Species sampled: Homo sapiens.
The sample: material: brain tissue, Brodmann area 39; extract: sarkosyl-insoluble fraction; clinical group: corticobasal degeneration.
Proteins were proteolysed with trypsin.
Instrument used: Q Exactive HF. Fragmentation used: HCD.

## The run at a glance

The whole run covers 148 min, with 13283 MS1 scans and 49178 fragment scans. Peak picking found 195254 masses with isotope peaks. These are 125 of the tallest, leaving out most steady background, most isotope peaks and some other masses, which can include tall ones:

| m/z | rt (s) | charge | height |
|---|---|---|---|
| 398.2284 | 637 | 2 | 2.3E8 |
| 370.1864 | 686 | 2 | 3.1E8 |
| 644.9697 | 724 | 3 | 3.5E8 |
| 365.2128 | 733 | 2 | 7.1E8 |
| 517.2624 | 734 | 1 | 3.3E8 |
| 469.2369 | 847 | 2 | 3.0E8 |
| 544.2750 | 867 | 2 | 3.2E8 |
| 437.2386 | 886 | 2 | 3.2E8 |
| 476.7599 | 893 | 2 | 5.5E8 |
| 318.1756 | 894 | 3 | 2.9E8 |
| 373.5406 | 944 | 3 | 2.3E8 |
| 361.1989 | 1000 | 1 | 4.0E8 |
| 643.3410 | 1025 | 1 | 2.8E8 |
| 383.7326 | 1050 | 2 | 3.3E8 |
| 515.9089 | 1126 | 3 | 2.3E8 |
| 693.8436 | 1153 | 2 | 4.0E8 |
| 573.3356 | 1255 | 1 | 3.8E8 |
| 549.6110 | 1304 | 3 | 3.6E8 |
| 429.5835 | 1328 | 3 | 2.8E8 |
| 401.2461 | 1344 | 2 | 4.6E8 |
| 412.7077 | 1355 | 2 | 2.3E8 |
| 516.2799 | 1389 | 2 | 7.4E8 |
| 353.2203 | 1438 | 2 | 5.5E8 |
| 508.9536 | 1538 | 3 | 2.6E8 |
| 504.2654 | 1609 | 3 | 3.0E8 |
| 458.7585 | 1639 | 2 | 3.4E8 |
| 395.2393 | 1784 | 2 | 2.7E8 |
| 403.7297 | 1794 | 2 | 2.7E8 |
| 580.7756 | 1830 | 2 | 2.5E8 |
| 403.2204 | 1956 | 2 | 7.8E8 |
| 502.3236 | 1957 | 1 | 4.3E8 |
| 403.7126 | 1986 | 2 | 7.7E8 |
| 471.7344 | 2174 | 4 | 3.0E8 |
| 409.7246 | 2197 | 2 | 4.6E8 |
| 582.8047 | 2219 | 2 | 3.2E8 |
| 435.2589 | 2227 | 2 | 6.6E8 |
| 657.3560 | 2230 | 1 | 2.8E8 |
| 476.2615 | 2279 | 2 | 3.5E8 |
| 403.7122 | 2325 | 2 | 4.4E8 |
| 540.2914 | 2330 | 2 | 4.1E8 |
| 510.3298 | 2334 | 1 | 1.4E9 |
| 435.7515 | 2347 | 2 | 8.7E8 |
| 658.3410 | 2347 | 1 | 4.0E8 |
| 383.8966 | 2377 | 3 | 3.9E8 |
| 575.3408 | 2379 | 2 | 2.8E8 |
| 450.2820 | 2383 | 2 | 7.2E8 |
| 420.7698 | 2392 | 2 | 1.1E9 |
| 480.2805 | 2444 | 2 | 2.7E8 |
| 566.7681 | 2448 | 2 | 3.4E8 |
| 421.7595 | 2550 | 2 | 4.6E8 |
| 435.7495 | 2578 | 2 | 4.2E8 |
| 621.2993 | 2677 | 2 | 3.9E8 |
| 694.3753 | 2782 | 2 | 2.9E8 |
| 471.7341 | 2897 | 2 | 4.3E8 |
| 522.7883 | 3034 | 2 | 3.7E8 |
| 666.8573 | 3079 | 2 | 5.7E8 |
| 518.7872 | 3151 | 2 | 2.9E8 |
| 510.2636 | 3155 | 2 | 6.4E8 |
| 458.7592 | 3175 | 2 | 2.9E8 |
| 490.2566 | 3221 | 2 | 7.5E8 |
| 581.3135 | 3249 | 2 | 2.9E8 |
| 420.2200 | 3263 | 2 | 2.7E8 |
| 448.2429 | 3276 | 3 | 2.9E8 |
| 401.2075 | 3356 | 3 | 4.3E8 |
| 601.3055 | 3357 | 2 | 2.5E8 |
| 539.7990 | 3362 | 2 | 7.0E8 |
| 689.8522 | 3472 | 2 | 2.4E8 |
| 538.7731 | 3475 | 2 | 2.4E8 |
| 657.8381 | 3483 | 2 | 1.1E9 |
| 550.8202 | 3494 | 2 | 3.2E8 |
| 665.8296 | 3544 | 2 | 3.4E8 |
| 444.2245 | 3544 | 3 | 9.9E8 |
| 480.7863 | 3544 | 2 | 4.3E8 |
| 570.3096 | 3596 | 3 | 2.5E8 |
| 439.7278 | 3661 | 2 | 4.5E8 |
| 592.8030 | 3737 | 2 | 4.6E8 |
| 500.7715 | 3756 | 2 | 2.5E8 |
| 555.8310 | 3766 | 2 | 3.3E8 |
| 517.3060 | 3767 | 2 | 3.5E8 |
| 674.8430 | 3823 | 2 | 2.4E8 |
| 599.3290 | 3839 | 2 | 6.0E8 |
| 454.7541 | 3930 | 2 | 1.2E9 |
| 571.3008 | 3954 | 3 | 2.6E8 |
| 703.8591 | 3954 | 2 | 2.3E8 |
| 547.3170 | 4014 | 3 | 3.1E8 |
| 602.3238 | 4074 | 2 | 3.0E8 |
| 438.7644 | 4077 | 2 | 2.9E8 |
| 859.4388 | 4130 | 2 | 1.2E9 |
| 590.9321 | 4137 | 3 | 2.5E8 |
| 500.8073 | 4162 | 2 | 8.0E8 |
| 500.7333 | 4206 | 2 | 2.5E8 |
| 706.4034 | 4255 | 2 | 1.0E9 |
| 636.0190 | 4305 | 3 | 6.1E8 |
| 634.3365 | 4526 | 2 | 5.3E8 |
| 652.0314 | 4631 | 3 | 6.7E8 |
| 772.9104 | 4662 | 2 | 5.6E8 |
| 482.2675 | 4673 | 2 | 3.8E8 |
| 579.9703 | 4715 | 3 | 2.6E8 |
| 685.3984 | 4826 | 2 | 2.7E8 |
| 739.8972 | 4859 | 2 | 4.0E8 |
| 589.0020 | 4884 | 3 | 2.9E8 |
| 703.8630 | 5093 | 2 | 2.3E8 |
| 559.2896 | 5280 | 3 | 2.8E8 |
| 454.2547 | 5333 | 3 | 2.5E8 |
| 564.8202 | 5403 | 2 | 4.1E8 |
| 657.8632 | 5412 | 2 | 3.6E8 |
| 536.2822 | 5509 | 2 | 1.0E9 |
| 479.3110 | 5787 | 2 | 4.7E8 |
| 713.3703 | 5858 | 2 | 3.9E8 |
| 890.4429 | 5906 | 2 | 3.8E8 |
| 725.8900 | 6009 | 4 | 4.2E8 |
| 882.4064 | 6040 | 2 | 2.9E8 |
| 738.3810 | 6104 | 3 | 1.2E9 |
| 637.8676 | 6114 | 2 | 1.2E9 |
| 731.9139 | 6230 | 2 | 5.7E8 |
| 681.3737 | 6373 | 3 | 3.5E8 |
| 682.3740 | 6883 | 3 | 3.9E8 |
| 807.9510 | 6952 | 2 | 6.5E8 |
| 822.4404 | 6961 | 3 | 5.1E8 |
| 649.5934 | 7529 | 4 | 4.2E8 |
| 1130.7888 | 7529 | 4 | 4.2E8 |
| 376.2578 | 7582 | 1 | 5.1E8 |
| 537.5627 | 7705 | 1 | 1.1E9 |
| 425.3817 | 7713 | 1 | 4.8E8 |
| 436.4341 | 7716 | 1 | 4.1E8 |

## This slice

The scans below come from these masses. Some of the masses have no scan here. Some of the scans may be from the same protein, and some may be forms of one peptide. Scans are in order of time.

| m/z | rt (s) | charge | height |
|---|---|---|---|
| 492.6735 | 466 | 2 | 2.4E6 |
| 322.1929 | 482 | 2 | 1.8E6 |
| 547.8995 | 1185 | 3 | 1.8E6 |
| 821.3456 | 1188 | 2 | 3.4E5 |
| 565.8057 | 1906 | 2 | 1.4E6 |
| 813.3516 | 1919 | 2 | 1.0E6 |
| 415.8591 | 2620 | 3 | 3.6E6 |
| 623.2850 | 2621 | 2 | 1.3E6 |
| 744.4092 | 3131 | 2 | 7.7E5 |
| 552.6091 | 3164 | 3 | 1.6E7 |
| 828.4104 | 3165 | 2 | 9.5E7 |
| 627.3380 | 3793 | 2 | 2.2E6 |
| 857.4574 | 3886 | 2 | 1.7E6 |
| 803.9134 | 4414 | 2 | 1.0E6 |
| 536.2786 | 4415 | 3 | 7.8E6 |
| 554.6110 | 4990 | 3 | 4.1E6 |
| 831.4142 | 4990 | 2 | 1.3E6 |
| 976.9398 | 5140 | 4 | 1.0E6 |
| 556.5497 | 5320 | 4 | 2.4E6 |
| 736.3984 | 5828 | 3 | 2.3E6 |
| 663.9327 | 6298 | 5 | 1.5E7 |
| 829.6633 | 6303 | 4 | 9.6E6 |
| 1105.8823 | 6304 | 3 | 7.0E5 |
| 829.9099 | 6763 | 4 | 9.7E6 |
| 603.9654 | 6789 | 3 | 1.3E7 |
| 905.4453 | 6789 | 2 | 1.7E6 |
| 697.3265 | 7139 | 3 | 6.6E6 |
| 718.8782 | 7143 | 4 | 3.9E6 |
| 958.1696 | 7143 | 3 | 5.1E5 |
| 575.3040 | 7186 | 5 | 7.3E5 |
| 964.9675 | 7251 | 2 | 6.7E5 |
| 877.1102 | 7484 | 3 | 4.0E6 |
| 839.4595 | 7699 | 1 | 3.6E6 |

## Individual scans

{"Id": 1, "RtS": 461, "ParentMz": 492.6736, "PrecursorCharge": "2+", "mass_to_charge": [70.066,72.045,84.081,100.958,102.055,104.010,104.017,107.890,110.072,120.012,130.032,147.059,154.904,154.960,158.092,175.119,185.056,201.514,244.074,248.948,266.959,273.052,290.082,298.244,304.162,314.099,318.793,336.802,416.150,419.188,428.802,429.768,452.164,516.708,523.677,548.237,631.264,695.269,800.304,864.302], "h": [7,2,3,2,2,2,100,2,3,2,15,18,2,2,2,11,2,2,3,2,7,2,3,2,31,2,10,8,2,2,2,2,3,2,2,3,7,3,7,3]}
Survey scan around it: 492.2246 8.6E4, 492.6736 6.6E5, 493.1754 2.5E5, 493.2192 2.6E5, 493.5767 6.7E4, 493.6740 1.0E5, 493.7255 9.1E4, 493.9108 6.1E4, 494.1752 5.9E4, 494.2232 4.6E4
Best candidate: C(+71.04)DM(+15.99)EDER
Estimated probability: 99%
From: Ras-related protein Rab-3A (RAB3A, P20336) (or a close relative)
Fragment ions:
imm E: 102.055
a1: 147.059
y1-NH3: 158.092
y1: 175.119
b2: 290.082
y2: 304.162
y3: 419.188
y4: 548.237
y5: 695.269

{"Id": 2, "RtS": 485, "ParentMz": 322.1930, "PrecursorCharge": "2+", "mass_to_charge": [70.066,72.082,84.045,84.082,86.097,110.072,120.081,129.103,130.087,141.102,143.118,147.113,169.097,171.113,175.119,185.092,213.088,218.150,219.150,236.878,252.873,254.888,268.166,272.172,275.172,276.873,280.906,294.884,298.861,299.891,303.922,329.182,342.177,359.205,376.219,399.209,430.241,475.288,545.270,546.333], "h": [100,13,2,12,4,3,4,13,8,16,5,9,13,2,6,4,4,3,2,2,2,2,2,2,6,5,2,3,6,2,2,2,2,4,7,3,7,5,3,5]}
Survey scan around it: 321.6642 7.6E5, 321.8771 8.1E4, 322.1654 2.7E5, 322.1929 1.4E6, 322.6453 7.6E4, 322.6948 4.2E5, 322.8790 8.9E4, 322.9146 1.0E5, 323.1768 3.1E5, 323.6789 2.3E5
Best candidate: PAVTGAK
Estimated probability: 99%
From: Ras-related protein Rab-3A (RAB3A, P20336)
Fragment ions:
imm P: 70.066
imm V: 72.082
imm K-NH3: 84.082
y1-H2O: 129.103
y1-NH3: 130.087
a2: 141.102
int AV-CO: 143.118
y1: 147.113
b2: 169.097
int AV: 171.113
y2: 218.150
b3: 268.166
y3: 275.172
int AVTG: 329.182
y4: 376.219
y5: 475.288

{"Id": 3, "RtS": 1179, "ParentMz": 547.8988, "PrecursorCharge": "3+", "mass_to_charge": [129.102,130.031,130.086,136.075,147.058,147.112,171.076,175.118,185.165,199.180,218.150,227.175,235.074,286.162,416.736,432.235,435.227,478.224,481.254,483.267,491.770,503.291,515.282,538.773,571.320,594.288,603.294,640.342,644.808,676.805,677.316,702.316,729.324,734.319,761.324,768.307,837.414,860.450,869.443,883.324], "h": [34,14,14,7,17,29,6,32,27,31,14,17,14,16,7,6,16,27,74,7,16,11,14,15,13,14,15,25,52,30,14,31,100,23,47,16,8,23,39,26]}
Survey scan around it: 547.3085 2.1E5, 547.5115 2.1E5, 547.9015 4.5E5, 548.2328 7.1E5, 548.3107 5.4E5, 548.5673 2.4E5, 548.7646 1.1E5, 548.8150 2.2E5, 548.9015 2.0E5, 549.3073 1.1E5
Best candidate: C(+71.04)DM(+15.99)EDERVVSSER
Estimated probability: 99%
From: Ras-related protein Rab-3A (RAB3A, P20336)
Fragment ions:
a1: 147.058
y1: 175.118
y7^2: 416.736
y4: 478.224
y8^2: 481.254
y9^2: 538.773
y10-H2O^2: 594.288
y10^2: 603.294
y11-CH4SO^2: 644.808
y11^2: 676.805
y12-CH4SO^2: 702.316
y12^2: 734.319

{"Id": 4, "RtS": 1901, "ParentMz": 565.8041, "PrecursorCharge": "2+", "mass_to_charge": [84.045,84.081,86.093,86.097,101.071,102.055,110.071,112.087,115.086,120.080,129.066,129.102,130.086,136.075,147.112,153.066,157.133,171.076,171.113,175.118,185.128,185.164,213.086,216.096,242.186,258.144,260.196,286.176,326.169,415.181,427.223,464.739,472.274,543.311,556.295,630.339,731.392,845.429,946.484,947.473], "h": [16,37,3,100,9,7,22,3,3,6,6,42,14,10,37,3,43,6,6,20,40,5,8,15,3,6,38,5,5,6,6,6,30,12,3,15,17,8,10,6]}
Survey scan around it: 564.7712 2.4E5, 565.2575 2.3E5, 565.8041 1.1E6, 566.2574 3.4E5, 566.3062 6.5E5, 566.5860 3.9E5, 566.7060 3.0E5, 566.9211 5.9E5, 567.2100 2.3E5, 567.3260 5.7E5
Best candidate: LATNTSAPDLK
Estimated probability: 99%
From: Microtubule-associated protein 4 (MAP4, P27816)
Fragment ions:
imm K-NH3: 84.081
imm L/I: 86.097
y1-H2O: 129.102
y1-NH3: 130.086
y1: 147.112
a2: 157.133
b2: 185.128
int PD: 213.086
int TN: 216.096
y2-H2O: 242.186
y2: 260.196
b3: 286.176
int PDL: 326.169
y9-H2O^2: 464.739
y4: 472.274
y5: 543.311
y6: 630.339
y7: 731.392
y8: 845.429
y9: 946.484

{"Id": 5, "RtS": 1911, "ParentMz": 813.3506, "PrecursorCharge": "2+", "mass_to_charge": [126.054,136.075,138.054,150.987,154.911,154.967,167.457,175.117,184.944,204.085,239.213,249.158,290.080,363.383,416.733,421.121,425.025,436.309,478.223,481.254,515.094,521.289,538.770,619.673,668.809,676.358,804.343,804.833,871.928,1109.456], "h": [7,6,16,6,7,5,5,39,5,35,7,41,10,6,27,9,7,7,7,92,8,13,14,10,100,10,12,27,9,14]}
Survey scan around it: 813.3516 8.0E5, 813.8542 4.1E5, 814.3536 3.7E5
Compared with scan 3, the neutral mass is about 15.99 Da lighter. The peaks in common include scan 3's y1, y4, y7^2, y8^2 and y9^2. Shifted by that mass, divided by the ion's charge: that scan's y11^2 to 668.809.
Best candidate: C(+71.04)DMEDERVVSSER
Estimated probability: 99%
From: Ras-related protein Rab-3A (RAB3A, P20336)
Fragment ions:
y1: 175.117
b2: 290.080
y7^2: 416.733
b3: 421.121
y4: 478.223
y8^2: 481.254
y9^2: 538.770
y11^2: 668.809
y6: 676.358
precursor-H2O^2: 804.343
precursor-NH3^2: 804.833

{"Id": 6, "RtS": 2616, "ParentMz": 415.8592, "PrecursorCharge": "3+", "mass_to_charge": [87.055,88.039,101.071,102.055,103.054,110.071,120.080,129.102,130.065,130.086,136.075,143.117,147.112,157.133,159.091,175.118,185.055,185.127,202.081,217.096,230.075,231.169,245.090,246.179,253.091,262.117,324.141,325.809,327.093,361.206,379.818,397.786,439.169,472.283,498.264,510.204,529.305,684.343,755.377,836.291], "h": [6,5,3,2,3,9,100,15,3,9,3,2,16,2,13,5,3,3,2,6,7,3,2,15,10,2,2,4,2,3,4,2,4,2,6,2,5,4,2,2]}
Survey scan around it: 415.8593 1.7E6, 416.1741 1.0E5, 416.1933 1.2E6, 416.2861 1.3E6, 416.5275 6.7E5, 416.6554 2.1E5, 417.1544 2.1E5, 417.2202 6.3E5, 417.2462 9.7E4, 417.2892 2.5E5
Best candidate: FNDNAWHDVK
Estimated probability: 99%
From: Neurexin-3 (NRXN3, Q9Y4C0) (or a close relative)
Fragment ions:
imm N: 87.055
imm D: 88.039
imm H: 110.071
imm F: 120.080
y1-H2O: 129.102
y1-NH3: 130.086
y1: 147.112
imm W: 159.091
int ND-CO: 202.081
int ND: 230.075
b2-NH3: 245.090
y2: 246.179
int HD: 253.091
b2: 262.117
int WH: 324.141
y3: 361.206
int WHD: 439.169
y4: 498.264
int AWHD: 510.204
y5: 684.343
y6: 755.377

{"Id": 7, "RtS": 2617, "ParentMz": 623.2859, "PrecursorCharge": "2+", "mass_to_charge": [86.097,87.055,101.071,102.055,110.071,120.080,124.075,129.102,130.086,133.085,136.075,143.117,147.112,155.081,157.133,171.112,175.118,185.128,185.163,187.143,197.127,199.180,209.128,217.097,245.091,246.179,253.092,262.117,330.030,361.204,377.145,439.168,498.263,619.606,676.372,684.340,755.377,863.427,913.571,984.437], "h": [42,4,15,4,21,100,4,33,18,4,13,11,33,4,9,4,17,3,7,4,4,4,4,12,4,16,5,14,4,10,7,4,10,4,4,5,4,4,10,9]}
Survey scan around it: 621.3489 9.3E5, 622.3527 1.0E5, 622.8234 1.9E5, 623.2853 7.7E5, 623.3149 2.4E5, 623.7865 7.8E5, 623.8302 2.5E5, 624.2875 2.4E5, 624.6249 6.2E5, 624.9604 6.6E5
Same neutral mass as scan 6, in a different charge state and at about the same time. Recurring here: that scan's b2, y1, y2, y3, y4, y5 and y6.
Best candidate: FNDNAWHDVK
Estimated probability: 99%
From: Neurexin-3 (NRXN3, Q9Y4C0) (or a close relative)
Fragment ions:
imm N: 87.055
imm H: 110.071
imm F: 120.080
y1-H2O: 129.102
y1-NH3: 130.086
y1: 147.112
b2-NH3: 245.091
y2: 246.179
int HD: 253.092
b2: 262.117
y3: 361.204
b3: 377.145
int WHD: 439.168
y4: 498.263
y5: 684.340
y6: 755.377
y8: 984.437

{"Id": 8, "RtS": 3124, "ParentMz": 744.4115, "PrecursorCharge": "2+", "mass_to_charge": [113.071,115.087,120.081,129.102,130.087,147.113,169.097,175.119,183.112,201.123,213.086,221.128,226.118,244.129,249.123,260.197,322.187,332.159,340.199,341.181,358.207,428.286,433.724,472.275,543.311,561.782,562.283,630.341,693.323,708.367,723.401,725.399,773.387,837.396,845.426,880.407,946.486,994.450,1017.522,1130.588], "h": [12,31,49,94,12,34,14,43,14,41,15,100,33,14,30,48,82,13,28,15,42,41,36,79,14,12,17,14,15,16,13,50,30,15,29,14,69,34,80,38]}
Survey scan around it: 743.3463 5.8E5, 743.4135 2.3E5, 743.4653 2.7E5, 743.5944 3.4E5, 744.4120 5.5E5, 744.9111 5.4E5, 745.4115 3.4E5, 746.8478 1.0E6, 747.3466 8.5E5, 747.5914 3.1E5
Best candidate: LSRLATNTSAPDLK with an M+1 precursor
Estimated probability: 99%
From: Microtubule-associated protein 4 (MAP4, P27816)
Fragment ions:
y1-H2O: 129.102
y1-NH3: 130.087
y1: 147.113
b2-H2O: 183.112
b2: 201.123
y2: 260.197
b3-NH3: 340.199
y4: 472.275
y5: 543.311
y6: 630.341
y8: 845.426
y9: 946.486
y10: 1017.522
y11: 1130.588

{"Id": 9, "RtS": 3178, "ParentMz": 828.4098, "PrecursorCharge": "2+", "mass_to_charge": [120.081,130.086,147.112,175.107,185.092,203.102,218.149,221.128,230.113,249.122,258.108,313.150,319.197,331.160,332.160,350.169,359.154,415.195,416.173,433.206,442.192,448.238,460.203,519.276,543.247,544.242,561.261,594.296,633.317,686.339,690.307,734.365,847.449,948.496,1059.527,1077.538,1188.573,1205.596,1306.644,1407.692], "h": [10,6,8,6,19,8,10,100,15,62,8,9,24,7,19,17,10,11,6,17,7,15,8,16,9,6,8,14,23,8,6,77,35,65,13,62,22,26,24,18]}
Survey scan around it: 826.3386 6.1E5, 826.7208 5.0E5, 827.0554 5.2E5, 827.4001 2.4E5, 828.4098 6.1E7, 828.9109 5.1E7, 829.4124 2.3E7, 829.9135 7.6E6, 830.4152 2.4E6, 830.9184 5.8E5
Best candidate: TFTTQETITNAETAK
Estimated probability: 99%
From: Glucose-6-phosphate isomerase (GPI, P06744)
Fragment ions:
imm F: 120.081
y1-NH3: 130.086
y1: 147.112
int TT-CO: 175.107
int TT-H2O: 185.092
int TT: 203.102
y2: 218.149
a2: 221.128
int TQ: 230.113
b2: 249.122
int QE: 258.108
int TTQ-H2O: 313.150
y3: 319.197
int TTQ: 331.160
b3-H2O: 332.160
b3: 350.169
int TQE: 359.154
int TNAE: 416.173
b4-H2O: 433.206
y4: 448.238
int TTQE: 460.203
y5: 519.276
b5-H2O: 561.261
y11-H2O^2: 594.296
y6: 633.317
b6-H2O: 690.307
y7: 734.365
y8: 847.449
y9: 948.496
y10-H2O: 1059.527
y10: 1077.538
y11-NH3: 1188.573
y11: 1205.596
y12: 1306.644
y13: 1407.692

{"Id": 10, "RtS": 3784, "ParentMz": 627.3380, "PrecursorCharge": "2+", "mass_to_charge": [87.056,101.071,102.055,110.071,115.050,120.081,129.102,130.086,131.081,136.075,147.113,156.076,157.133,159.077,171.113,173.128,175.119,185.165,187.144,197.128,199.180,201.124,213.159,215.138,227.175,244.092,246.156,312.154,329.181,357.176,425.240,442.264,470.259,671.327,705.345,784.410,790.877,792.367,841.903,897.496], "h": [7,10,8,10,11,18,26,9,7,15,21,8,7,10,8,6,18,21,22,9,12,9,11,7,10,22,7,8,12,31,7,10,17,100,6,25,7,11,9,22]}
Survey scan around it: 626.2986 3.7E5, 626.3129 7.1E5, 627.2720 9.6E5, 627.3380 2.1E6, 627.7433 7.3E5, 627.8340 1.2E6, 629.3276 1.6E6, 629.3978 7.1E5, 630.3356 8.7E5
Best candidate: GGEILIPC(+71.04)QPR
Estimated probability: 99%
From: Contactin-2 (CNTN2, Q02246)
Fragment ions:
a2: 87.056
imm Q: 101.071
imm E: 102.055
b2: 115.050
y1: 175.119
int IL-CO: 199.180
int IL: 227.175
b3: 244.092
a4: 329.181
b4: 357.176
a5: 442.264
b5: 470.259
y5: 671.327
y6: 784.410
y7: 897.496

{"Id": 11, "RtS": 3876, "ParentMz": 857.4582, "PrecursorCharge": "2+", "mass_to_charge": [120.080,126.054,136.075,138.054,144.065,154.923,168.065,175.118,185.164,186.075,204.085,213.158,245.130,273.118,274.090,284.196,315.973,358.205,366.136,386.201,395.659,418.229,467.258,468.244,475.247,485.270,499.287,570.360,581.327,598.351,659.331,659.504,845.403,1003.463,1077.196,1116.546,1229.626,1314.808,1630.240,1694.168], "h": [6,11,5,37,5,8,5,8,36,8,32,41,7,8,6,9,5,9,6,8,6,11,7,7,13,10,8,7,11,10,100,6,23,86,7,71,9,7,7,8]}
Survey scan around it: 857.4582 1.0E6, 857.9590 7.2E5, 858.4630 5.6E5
Best candidate: VIASNILGTGEPSGPSSK
Estimated probability: 99%
From: Contactin-2 (CNTN2, Q02246)
Fragment ions:
a2: 185.164
b2: 213.158
int ASN: 273.118
b3: 284.196
int IASN: 386.201
y4: 418.229
b5-H2O: 467.258
b5-NH3: 468.244
y5: 475.247
b5: 485.270
a6: 570.360
b6-NH3: 581.327
b6: 598.351
y7: 659.331
y9: 845.403
y11: 1003.463
y12: 1116.546
y13: 1229.626

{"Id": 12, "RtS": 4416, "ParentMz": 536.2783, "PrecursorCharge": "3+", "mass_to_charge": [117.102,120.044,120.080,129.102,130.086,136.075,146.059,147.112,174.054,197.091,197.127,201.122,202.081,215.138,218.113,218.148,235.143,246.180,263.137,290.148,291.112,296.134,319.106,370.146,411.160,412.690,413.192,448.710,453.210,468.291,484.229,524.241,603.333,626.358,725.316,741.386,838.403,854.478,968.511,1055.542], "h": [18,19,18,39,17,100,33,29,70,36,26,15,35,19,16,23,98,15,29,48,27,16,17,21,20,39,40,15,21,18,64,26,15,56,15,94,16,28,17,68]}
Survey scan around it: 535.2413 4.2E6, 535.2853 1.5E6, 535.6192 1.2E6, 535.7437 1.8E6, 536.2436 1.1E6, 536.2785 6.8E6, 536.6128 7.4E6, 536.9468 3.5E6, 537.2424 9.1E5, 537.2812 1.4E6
Best candidate: VW(+3.99)YVSNIDGTHIAK
Estimated probability: 90%
From: Glucose-6-phosphate isomerase (GPI, P06744)
Fragment ions:
y1-H2O: 129.102
y1-NH3: 130.086
imm Y: 136.075
y1: 147.112
y2-NH3: 201.122
int SN: 202.081
y2: 218.148
int YV-CO: 235.143
int YV: 263.137
b2: 290.148
int GTH: 296.134
int DGTH: 411.160
b3: 453.210
y4: 468.291
y6: 626.358
y7: 741.386
y9: 968.511
y10: 1055.542

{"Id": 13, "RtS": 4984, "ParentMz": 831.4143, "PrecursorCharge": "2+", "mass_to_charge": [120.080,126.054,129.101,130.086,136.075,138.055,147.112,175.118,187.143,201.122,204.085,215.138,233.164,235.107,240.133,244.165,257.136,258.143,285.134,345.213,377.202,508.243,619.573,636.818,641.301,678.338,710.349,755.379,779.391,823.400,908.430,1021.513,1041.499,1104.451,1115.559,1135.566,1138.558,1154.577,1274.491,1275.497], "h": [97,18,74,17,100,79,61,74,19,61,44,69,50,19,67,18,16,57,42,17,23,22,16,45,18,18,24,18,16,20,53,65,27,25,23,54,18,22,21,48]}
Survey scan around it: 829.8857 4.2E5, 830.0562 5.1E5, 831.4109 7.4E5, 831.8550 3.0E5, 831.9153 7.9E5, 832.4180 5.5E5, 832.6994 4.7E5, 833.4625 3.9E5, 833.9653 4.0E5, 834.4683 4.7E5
Best candidate: LEFHNIETGIMTEK
Estimated probability: 99%
From: Neurexin-3 (NRXN3, Q9Y4C0)
Fragment ions:
imm F: 120.080
y1-H2O: 129.101
y1-NH3: 130.086
y1: 147.112
a2: 215.138
int FH-CO: 257.136
y2-H2O: 258.143
int FH: 285.134
y3: 377.202
y4: 508.243
y11^2: 636.818
b5: 641.301
y6: 678.338
y12^2: 710.349
y7: 779.391
y8: 908.430
y9: 1021.513
b9: 1041.499
y10: 1135.566
b10: 1154.577

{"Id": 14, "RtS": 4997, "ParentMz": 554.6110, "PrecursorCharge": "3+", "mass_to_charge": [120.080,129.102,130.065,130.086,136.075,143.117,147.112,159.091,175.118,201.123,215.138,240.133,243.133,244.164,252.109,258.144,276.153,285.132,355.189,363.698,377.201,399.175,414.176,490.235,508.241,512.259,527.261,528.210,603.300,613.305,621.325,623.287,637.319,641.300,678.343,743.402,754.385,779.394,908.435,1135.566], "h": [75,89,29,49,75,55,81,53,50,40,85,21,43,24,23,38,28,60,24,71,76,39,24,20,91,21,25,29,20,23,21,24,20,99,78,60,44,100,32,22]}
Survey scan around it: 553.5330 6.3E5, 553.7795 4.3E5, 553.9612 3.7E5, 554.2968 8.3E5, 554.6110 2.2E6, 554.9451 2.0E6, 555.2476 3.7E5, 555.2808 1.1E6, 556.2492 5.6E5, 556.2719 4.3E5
Same neutral mass as scan 13, at another charge and at about the same time. The peaks in common include that scan's b5, y1, y3, y4, y6, y7, y8 and y10.
Best candidate: LEFHNIETGIMTEK
Estimated probability: 99%
From: Neurexin-3 (NRXN3, Q9Y4C0)
Fragment ions:
imm F: 120.080
y1-H2O: 129.102
y1-NH3: 130.086
y1: 147.112
a2: 215.138
b2: 243.133
int HN: 252.109
y2-H2O: 258.144
y2: 276.153
int FH: 285.132
y3: 377.201
int FHN: 399.175
int EFH: 414.176
y4-H2O: 490.235
y4: 508.241
int FHNI: 512.259
b4: 527.261
a5: 613.305
y5: 621.325
b5-H2O: 623.287
b5: 641.300
y6: 678.343
b6: 754.385
y7: 779.394
y8: 908.435
y10: 1135.566

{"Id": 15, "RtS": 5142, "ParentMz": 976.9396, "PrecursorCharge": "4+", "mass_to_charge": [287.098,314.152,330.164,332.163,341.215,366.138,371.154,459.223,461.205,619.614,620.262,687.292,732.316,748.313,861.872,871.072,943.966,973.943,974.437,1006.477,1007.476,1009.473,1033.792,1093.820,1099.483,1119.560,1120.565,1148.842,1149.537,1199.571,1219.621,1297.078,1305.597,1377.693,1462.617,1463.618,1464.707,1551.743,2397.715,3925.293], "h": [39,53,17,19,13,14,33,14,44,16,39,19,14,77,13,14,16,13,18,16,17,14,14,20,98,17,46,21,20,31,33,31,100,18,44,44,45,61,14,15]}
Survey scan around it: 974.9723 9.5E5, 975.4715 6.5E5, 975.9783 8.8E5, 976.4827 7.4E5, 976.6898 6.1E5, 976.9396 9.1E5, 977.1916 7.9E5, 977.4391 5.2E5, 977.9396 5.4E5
Best candidate: MSLEFPTGDSTQPN(+0.98)GGLSHTGTPKPSGVQMDQPC(+71.04)C(+71.04)R with an M+1 precursor
Estimated probability: 85%
From: Endophilin-A1 (SH3GL2, Q99962)
Fragment ions:
b3-H2O: 314.152
int SLE: 330.164
b3: 332.163
int PTGD: 371.154
b4: 461.205
y4: 620.262
y5: 748.313
y17^2: 973.943
y17^2+i: 974.437
y31^3: 1099.483
y24-NH3^2: 1297.078
y24^2: 1305.597
y12: 1462.617
y12+i: 1463.618

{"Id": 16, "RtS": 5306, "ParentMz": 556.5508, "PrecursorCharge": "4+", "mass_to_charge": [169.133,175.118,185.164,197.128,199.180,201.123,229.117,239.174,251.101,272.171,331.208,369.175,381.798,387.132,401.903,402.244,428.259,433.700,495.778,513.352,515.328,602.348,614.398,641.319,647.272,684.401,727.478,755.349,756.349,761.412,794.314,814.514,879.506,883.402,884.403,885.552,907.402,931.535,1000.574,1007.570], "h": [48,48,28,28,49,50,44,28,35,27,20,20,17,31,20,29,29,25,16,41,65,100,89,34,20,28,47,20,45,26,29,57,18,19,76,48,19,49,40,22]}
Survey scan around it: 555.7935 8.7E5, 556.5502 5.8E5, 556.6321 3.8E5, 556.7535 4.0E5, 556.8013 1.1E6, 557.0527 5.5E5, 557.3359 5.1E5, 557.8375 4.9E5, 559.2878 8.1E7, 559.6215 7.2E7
Best candidate: M(+15.99)IPC(+71.04)DFLIPVQTQHPIRK
Estimated probability: 90%
From: Glucose-6-phosphate isomerase (GPI, P06744)
Fragment ions:
b2-CH4SO: 197.128
y10^3: 401.903
y8-NH3^2: 495.778
y4: 513.352
y10^2: 602.348
b6: 794.314
y7: 879.506
b7: 907.402
y8: 1007.570

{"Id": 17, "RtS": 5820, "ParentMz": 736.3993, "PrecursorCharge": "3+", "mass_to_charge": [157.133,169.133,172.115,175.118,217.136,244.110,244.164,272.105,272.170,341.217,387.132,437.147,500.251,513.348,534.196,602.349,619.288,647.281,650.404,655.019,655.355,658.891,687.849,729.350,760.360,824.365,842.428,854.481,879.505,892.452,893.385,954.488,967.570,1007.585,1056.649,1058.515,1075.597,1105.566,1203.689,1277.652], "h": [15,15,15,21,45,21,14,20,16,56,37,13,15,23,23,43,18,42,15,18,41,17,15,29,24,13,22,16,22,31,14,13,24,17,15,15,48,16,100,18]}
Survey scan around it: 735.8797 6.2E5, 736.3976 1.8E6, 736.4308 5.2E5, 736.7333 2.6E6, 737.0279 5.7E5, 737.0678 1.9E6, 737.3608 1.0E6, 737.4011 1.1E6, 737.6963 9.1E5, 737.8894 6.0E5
Against scan 16, the neutral mass is about 16.00 Da lighter. Shared peaks include scan 16's y4, y7 and y10^2.
Best candidate: MIPC(+71.04)DFLIPVQTQHPIRK
Estimated probability: 90%
From: Glucose-6-phosphate isomerase (GPI, P06744)
Fragment ions:
a2: 217.136
int PC(+71.04)D: 387.132
int C(+71.04)DF: 437.147
y4: 513.348
int PC(+71.04)DF: 534.196
y10^2: 602.349
int PC(+71.04)DFL: 647.281
y5: 650.404
y16^3: 655.019
y16^3+i: 655.355
y11^2: 658.891
y7: 879.505
y10: 1203.689

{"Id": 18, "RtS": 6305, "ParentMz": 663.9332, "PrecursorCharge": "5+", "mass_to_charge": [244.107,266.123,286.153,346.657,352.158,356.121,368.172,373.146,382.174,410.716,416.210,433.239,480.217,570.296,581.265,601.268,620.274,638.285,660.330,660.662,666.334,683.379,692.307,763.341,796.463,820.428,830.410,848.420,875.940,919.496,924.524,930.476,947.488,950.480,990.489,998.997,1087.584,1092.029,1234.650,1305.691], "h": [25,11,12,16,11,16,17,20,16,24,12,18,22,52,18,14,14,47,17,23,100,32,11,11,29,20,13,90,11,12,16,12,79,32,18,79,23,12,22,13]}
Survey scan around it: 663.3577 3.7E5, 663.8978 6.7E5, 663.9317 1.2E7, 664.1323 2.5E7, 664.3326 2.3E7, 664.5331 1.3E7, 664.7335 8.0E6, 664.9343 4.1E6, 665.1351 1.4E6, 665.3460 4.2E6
Best candidate: VDHQTGPIVWGEPGTNGQHAFYQLIHQGTK
Estimated probability: 99%
From: Glucose-6-phosphate isomerase (GPI, P06744)
Fragment ions:
int WG: 244.107
int HQ: 266.123
int VW: 286.153
b3: 352.158
b7^2: 368.172
int WGE: 373.146
int AFY: 382.174
y4-NH3: 416.210
y4: 433.239
b4: 480.217
y5: 570.296
b5: 581.265
b6-H2O: 620.274
b6: 638.285
y18^3: 666.334
y6: 683.379
y7: 796.463
a8: 820.428
b8-H2O: 830.410
b8: 848.420
a9: 919.496
y8: 924.524
b9: 947.488
y17^2: 950.480
y18-NH3^2: 990.489
y18^2: 998.997
y9: 1087.584
y20^2: 1092.029
y10: 1234.650
y11: 1305.691

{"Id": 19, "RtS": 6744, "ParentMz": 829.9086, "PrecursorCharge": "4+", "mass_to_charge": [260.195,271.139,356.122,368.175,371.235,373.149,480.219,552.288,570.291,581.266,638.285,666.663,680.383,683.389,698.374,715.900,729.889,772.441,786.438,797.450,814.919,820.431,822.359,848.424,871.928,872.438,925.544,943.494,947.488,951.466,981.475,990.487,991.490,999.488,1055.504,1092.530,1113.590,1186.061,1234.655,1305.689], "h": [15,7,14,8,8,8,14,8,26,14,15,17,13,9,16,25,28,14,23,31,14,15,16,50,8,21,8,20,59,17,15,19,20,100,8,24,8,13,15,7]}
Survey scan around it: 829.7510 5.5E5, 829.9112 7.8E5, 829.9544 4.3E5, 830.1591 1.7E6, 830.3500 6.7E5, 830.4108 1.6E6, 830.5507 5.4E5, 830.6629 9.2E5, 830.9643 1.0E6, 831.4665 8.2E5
Against scan 18, this peptide measures about 0.98 Da heavier. The peaks in common include that scan's b6, b7^2, b8, b9, y5, y6, y10 and y11. Moved by the same mass, divided by the ion's charge: that scan's y18^2 to 999.488, y18^3 to 666.663, y20^2 to 1092.530.
Best candidate: VDHQTGPIVWGEPGTN(+0.98)GQHAFYQLIHQGTK
Estimated probability: 80%
Competing matches: VDHQTGPIVWGEPGTNGQ(+0.98)HAFYQLIHQGTK - 10%
From: Glucose-6-phosphate isomerase (GPI, P06744)
Fragment ions (first sequence):
b7^2: 368.175
int WGE: 373.149
b4: 480.219
y5-H2O: 552.288
y5: 570.291
b5: 581.266
b6: 638.285
y18^3: 666.663
y6: 683.389
a8: 820.431
b8: 848.424
y15^2: 871.928
b9: 947.488
y18-H2O^2: 990.487
y18^2: 999.488
y19-NH3^2: 1055.504
y20^2: 1092.530
y10: 1234.655
y11: 1305.689

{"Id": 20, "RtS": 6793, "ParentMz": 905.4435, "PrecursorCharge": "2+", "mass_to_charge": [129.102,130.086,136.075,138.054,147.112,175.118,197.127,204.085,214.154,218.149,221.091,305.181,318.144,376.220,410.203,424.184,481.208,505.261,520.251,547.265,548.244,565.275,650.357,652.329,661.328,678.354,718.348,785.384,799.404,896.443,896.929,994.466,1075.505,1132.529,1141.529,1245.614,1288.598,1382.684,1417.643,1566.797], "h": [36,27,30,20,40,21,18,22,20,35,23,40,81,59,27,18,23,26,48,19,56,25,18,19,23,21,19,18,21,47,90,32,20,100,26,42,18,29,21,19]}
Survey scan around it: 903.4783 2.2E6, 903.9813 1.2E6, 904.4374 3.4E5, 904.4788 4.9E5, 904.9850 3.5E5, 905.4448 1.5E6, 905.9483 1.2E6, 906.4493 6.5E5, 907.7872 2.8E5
Best candidate: QLADHLGFEFFEASAK
Estimated probability: 99%
From: Ras-related protein Rab-3A (RAB3A, P20336)
Fragment ions:
y1-H2O: 129.102
y1-NH3: 130.086
y1: 147.112
a2: 214.154
y2: 218.149
y3: 305.181
y4: 376.220
b4-H2O: 410.203
int FEF: 424.184
int GFEF: 481.208
y5: 505.261
b5-H2O: 547.265
b5-NH3: 548.244
b5: 565.275
a6: 650.357
y6: 652.329
b6-NH3: 661.328
b6: 678.354
b7-NH3: 718.348
y7: 799.404
precursor-H2O^2: 896.443
precursor-NH3^2: 896.929
b9-NH3: 994.466
y9: 1075.505
y10: 1132.529
b10-NH3: 1141.529
y11: 1245.614
b11-NH3: 1288.598
y12: 1382.684
b12-NH3: 1417.643

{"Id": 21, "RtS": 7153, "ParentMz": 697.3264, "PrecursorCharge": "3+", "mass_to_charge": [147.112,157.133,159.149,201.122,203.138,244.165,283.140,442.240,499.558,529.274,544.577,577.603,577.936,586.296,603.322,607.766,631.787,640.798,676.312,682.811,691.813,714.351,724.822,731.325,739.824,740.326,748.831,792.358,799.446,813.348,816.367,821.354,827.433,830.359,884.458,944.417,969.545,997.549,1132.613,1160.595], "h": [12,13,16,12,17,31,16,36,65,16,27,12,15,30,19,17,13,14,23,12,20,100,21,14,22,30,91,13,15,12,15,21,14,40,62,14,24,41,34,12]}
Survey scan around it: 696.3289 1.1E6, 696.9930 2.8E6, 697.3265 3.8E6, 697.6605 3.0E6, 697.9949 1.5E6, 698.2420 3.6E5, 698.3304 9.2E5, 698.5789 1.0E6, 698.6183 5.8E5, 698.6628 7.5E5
Best candidate: not identified

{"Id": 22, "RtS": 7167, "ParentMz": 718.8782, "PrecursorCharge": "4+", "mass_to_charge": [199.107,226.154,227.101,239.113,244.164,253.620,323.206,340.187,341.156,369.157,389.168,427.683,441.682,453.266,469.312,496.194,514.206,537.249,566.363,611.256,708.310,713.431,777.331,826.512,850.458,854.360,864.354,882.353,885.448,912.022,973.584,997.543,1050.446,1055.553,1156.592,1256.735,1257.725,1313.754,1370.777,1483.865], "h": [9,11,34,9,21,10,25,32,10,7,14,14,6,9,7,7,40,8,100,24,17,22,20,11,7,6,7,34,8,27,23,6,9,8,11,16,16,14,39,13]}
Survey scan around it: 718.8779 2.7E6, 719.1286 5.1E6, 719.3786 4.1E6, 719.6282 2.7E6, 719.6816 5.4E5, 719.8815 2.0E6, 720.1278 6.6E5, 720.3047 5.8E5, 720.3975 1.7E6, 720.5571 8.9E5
Best candidate: THTC(+71.04)PPC(+71.04)PAPELLGGPSVFLFPPKPK
Estimated probability: 98%
From: Immunoglobulin gamma-1 heavy chain (P0DOX5) (or a close relative)
Fragment ions:
int PE-CO: 199.107
y2-H2O: 226.154
int PE: 227.101
b2: 239.113
y2: 244.164
int PPK: 323.206
int PEL: 340.187
int C(+71.04)PP: 369.157
b7^2: 441.682
int PELL: 453.266
y4: 469.312
b4-H2O: 496.194
b4: 514.206
int PPC(+71.04)PA: 537.249
y5: 566.363
b5: 611.256
b6: 708.310
y6: 713.431
y7: 826.512
a7: 854.360
b7: 882.353
y17^2: 912.022
y8: 973.584
b9: 1050.446
y11: 1256.735
y12: 1313.754
y13: 1370.777
y14: 1483.865

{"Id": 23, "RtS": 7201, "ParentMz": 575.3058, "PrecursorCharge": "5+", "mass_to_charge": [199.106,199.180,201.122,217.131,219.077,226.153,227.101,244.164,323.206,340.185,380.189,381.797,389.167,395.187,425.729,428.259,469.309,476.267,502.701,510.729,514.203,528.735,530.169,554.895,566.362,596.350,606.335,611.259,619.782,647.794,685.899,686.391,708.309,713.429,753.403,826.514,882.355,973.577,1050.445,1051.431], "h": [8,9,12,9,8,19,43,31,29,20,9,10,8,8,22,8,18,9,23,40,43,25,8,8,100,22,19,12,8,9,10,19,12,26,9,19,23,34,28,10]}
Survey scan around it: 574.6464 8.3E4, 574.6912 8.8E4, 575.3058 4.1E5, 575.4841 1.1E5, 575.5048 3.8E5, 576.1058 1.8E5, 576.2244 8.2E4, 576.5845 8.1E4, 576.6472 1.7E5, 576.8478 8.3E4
Same neutral mass as scan 22, at another charge. The peaks in common include scan 22's b7, b9, y2, y4, y5, y6, y7 and y8.
Best candidate: THTC(+71.04)PPC(+71.04)PAPELLGGPSVFLFPPKPK
Estimated probability: 90%
From: Immunoglobulin gamma-1 heavy chain (P0DOX5) (or a close relative)
Fragment ions:
int PE-CO: 199.106
y2-H2O: 226.153
int PE: 227.101
y2: 244.164
int PPK: 323.206
int PEL: 340.185
int PAPE: 395.187
y4: 469.309
b4: 514.203
y5: 566.362
b5: 611.259
b6: 708.309
y6: 713.429
y7: 826.514
b7: 882.355
y8: 973.577
b9: 1050.445

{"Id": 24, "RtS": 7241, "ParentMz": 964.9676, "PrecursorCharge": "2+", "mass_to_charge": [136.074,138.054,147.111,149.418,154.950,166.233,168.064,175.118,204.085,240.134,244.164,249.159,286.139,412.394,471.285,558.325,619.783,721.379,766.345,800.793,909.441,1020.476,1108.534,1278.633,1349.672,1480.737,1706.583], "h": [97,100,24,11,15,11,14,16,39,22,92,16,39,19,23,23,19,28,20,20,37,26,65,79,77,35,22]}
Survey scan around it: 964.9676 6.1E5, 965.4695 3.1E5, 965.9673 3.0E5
Best candidate: GDLYMAGLAQGMYSNLPK
Estimated probability: 99%
From: Neurexin-3 (NRXN3, Q9Y4C0)
Fragment ions:
imm Y: 136.074
y1: 147.111
y2: 244.164
b3: 286.139
y4: 471.285
y5: 558.325
y6: 721.379
y8: 909.441
b10: 1020.476
y10: 1108.534
y12: 1278.633
y13: 1349.672
y14: 1480.737

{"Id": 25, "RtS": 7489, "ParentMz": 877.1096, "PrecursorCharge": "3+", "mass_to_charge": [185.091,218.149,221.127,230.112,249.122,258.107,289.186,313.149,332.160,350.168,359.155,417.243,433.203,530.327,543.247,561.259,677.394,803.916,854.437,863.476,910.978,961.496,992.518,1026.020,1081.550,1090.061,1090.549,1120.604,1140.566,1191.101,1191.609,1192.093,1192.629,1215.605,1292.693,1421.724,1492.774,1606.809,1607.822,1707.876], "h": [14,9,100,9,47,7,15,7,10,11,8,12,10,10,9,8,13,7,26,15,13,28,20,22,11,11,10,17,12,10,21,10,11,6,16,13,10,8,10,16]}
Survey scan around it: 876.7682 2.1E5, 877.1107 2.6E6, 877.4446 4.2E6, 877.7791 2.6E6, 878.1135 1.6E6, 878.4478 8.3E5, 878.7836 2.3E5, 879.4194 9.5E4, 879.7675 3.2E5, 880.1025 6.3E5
Relative to scan 9, the neutral mass is about 973.50 Da heavier. The peaks in common include that scan's b2, b3 and y2. Moved by the same mass: that scan's y1 to 1120.604 (y9 here), y3 to 1292.693 (y11 here), y4 to 1421.724 (y12 here), y5 to 1492.774 (y13 here), y6 to 1606.809 (y14 here).
Best candidate: TFTTQETITNAETAKEWFLQAAK
Estimated probability: 99%
From: Glucose-6-phosphate isomerase (GPI, P06744)
Fragment ions:
y2: 218.149
a2: 221.127
int TQ: 230.112
b2: 249.122
int QE: 258.107
y3: 289.186
b3-H2O: 332.160
b3: 350.168
int TQE: 359.155
y4: 417.243
b4-H2O: 433.203
y5: 530.327
b5-H2O: 561.259
y6: 677.394
y14^2: 803.916
y15^2: 854.437
y7: 863.476
y16^2: 910.978
y17^2: 961.496
y8: 992.518
y18^2: 1026.020
y19-NH3^2: 1081.550
y19^2: 1090.061
y9: 1120.604
y20^2: 1140.566
y21^2: 1191.101
y21^2+i: 1191.609
y11: 1292.693
y12: 1421.724
y13: 1492.774
y14: 1606.809
y14+i: 1607.822
y15: 1707.876

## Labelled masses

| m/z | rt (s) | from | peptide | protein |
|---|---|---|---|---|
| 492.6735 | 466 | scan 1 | C(+71.04)DM(+15.99)EDER | RAB3A (or a close relative) |
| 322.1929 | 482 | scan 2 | PAVTGAK | RAB3A |
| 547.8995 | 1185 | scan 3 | C(+71.04)DM(+15.99)EDERVVSSER | RAB3A |
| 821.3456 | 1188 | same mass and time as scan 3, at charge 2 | C(+71.04)DM(+15.99)EDERVVSSER | RAB3A |
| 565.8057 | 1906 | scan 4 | LATNTSAPDLK | MAP4 |
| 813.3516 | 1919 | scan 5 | C(+71.04)DMEDERVVSSER | RAB3A |
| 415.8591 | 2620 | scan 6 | FNDNAWHDVK | NRXN3 (or a close relative) |
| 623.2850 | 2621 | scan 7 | FNDNAWHDVK | NRXN3 (or a close relative) |
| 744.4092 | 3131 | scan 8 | LSRLATNTSAPDLK with an M+1 precursor | MAP4 |
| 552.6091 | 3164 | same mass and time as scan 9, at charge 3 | TFTTQETITNAETAK | GPI |
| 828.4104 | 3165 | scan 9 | TFTTQETITNAETAK | GPI |
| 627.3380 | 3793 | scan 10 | GGEILIPC(+71.04)QPR | CNTN2 |
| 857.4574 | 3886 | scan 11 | VIASNILGTGEPSGPSSK | CNTN2 |
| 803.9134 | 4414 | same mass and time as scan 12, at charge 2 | VW(+3.99)YVSNIDGTHIAK | GPI |
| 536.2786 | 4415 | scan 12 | VW(+3.99)YVSNIDGTHIAK | GPI |
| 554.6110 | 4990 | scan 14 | LEFHNIETGIMTEK | NRXN3 |
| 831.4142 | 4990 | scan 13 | LEFHNIETGIMTEK | NRXN3 |
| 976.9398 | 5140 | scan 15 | MSLEFPTGDSTQPN(+0.98)GGLSHTGTPKPSGVQMDQPC(+71.04)C(+71.04)R with an M+1 precursor | SH3GL2 |
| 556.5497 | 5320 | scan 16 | M(+15.99)IPC(+71.04)DFLIPVQTQHPIRK | GPI |
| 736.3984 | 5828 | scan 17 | MIPC(+71.04)DFLIPVQTQHPIRK | GPI |
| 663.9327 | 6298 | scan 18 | VDHQTGPIVWGEPGTNGQHAFYQLIHQGTK | GPI |
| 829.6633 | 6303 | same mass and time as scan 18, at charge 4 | VDHQTGPIVWGEPGTNGQHAFYQLIHQGTK | GPI |
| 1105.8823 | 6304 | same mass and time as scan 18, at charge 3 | VDHQTGPIVWGEPGTNGQHAFYQLIHQGTK | GPI |
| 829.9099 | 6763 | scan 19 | VDHQTGPIVWGEPGTN(+0.98)GQHAFYQLIHQGTK (site uncertain) | GPI |
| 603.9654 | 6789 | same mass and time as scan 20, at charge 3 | QLADHLGFEFFEASAK | RAB3A |
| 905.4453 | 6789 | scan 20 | QLADHLGFEFFEASAK | RAB3A |
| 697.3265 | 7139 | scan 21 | not assigned | - |
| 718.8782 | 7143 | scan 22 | THTC(+71.04)PPC(+71.04)PAPELLGGPSVFLFPPKPK | Immunoglobulin gamma-1 heavy chain (P0DOX5) (or a close relative) |
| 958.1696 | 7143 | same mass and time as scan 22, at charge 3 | THTC(+71.04)PPC(+71.04)PAPELLGGPSVFLFPPKPK | Immunoglobulin gamma-1 heavy chain (P0DOX5) (or a close relative) |
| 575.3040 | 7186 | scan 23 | THTC(+71.04)PPC(+71.04)PAPELLGGPSVFLFPPKPK | Immunoglobulin gamma-1 heavy chain (P0DOX5) (or a close relative) |
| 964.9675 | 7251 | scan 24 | GDLYMAGLAQGMYSNLPK | NRXN3 |
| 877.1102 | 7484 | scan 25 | TFTTQETITNAETAKEWFLQAAK | GPI |
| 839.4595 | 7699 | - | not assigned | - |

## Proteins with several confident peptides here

- Scans 1, 2, 3, 5 and 20: 4 peptides of Ras-related protein Rab-3A (RAB3A, P20336). These scans cover residues 137-149, 152-167 and 196-202 of its 220 residues. 1 of the peptides could also come from a close relative.
- Scans 4 and 8: 2 peptides of Microtubule-associated protein 4 (MAP4, P27816). These scans cover residues 920-933 of its 1152 residues.
- Scans 6, 7, 13, 14 and 24: 3 peptides of Neurexin-3 (NRXN3, Q9Y4C0). These scans cover residues 337-346, 808-821 and 990-1007 of its 1643 residues. 1 of the peptides could also come from a close relative.
- Scans 9, 12, 16, 17, 18, 19 and 25: 5 peptides of Glucose-6-phosphate isomerase (GPI, P06744). These scans cover residues 181-194, 212-234 and 371-418 of its 558 residues.
- Scans 10 and 11: 2 peptides of Contactin-2 (CNTN2, Q02246). These scans cover residues 433-443 and 685-702 of its 1040 residues.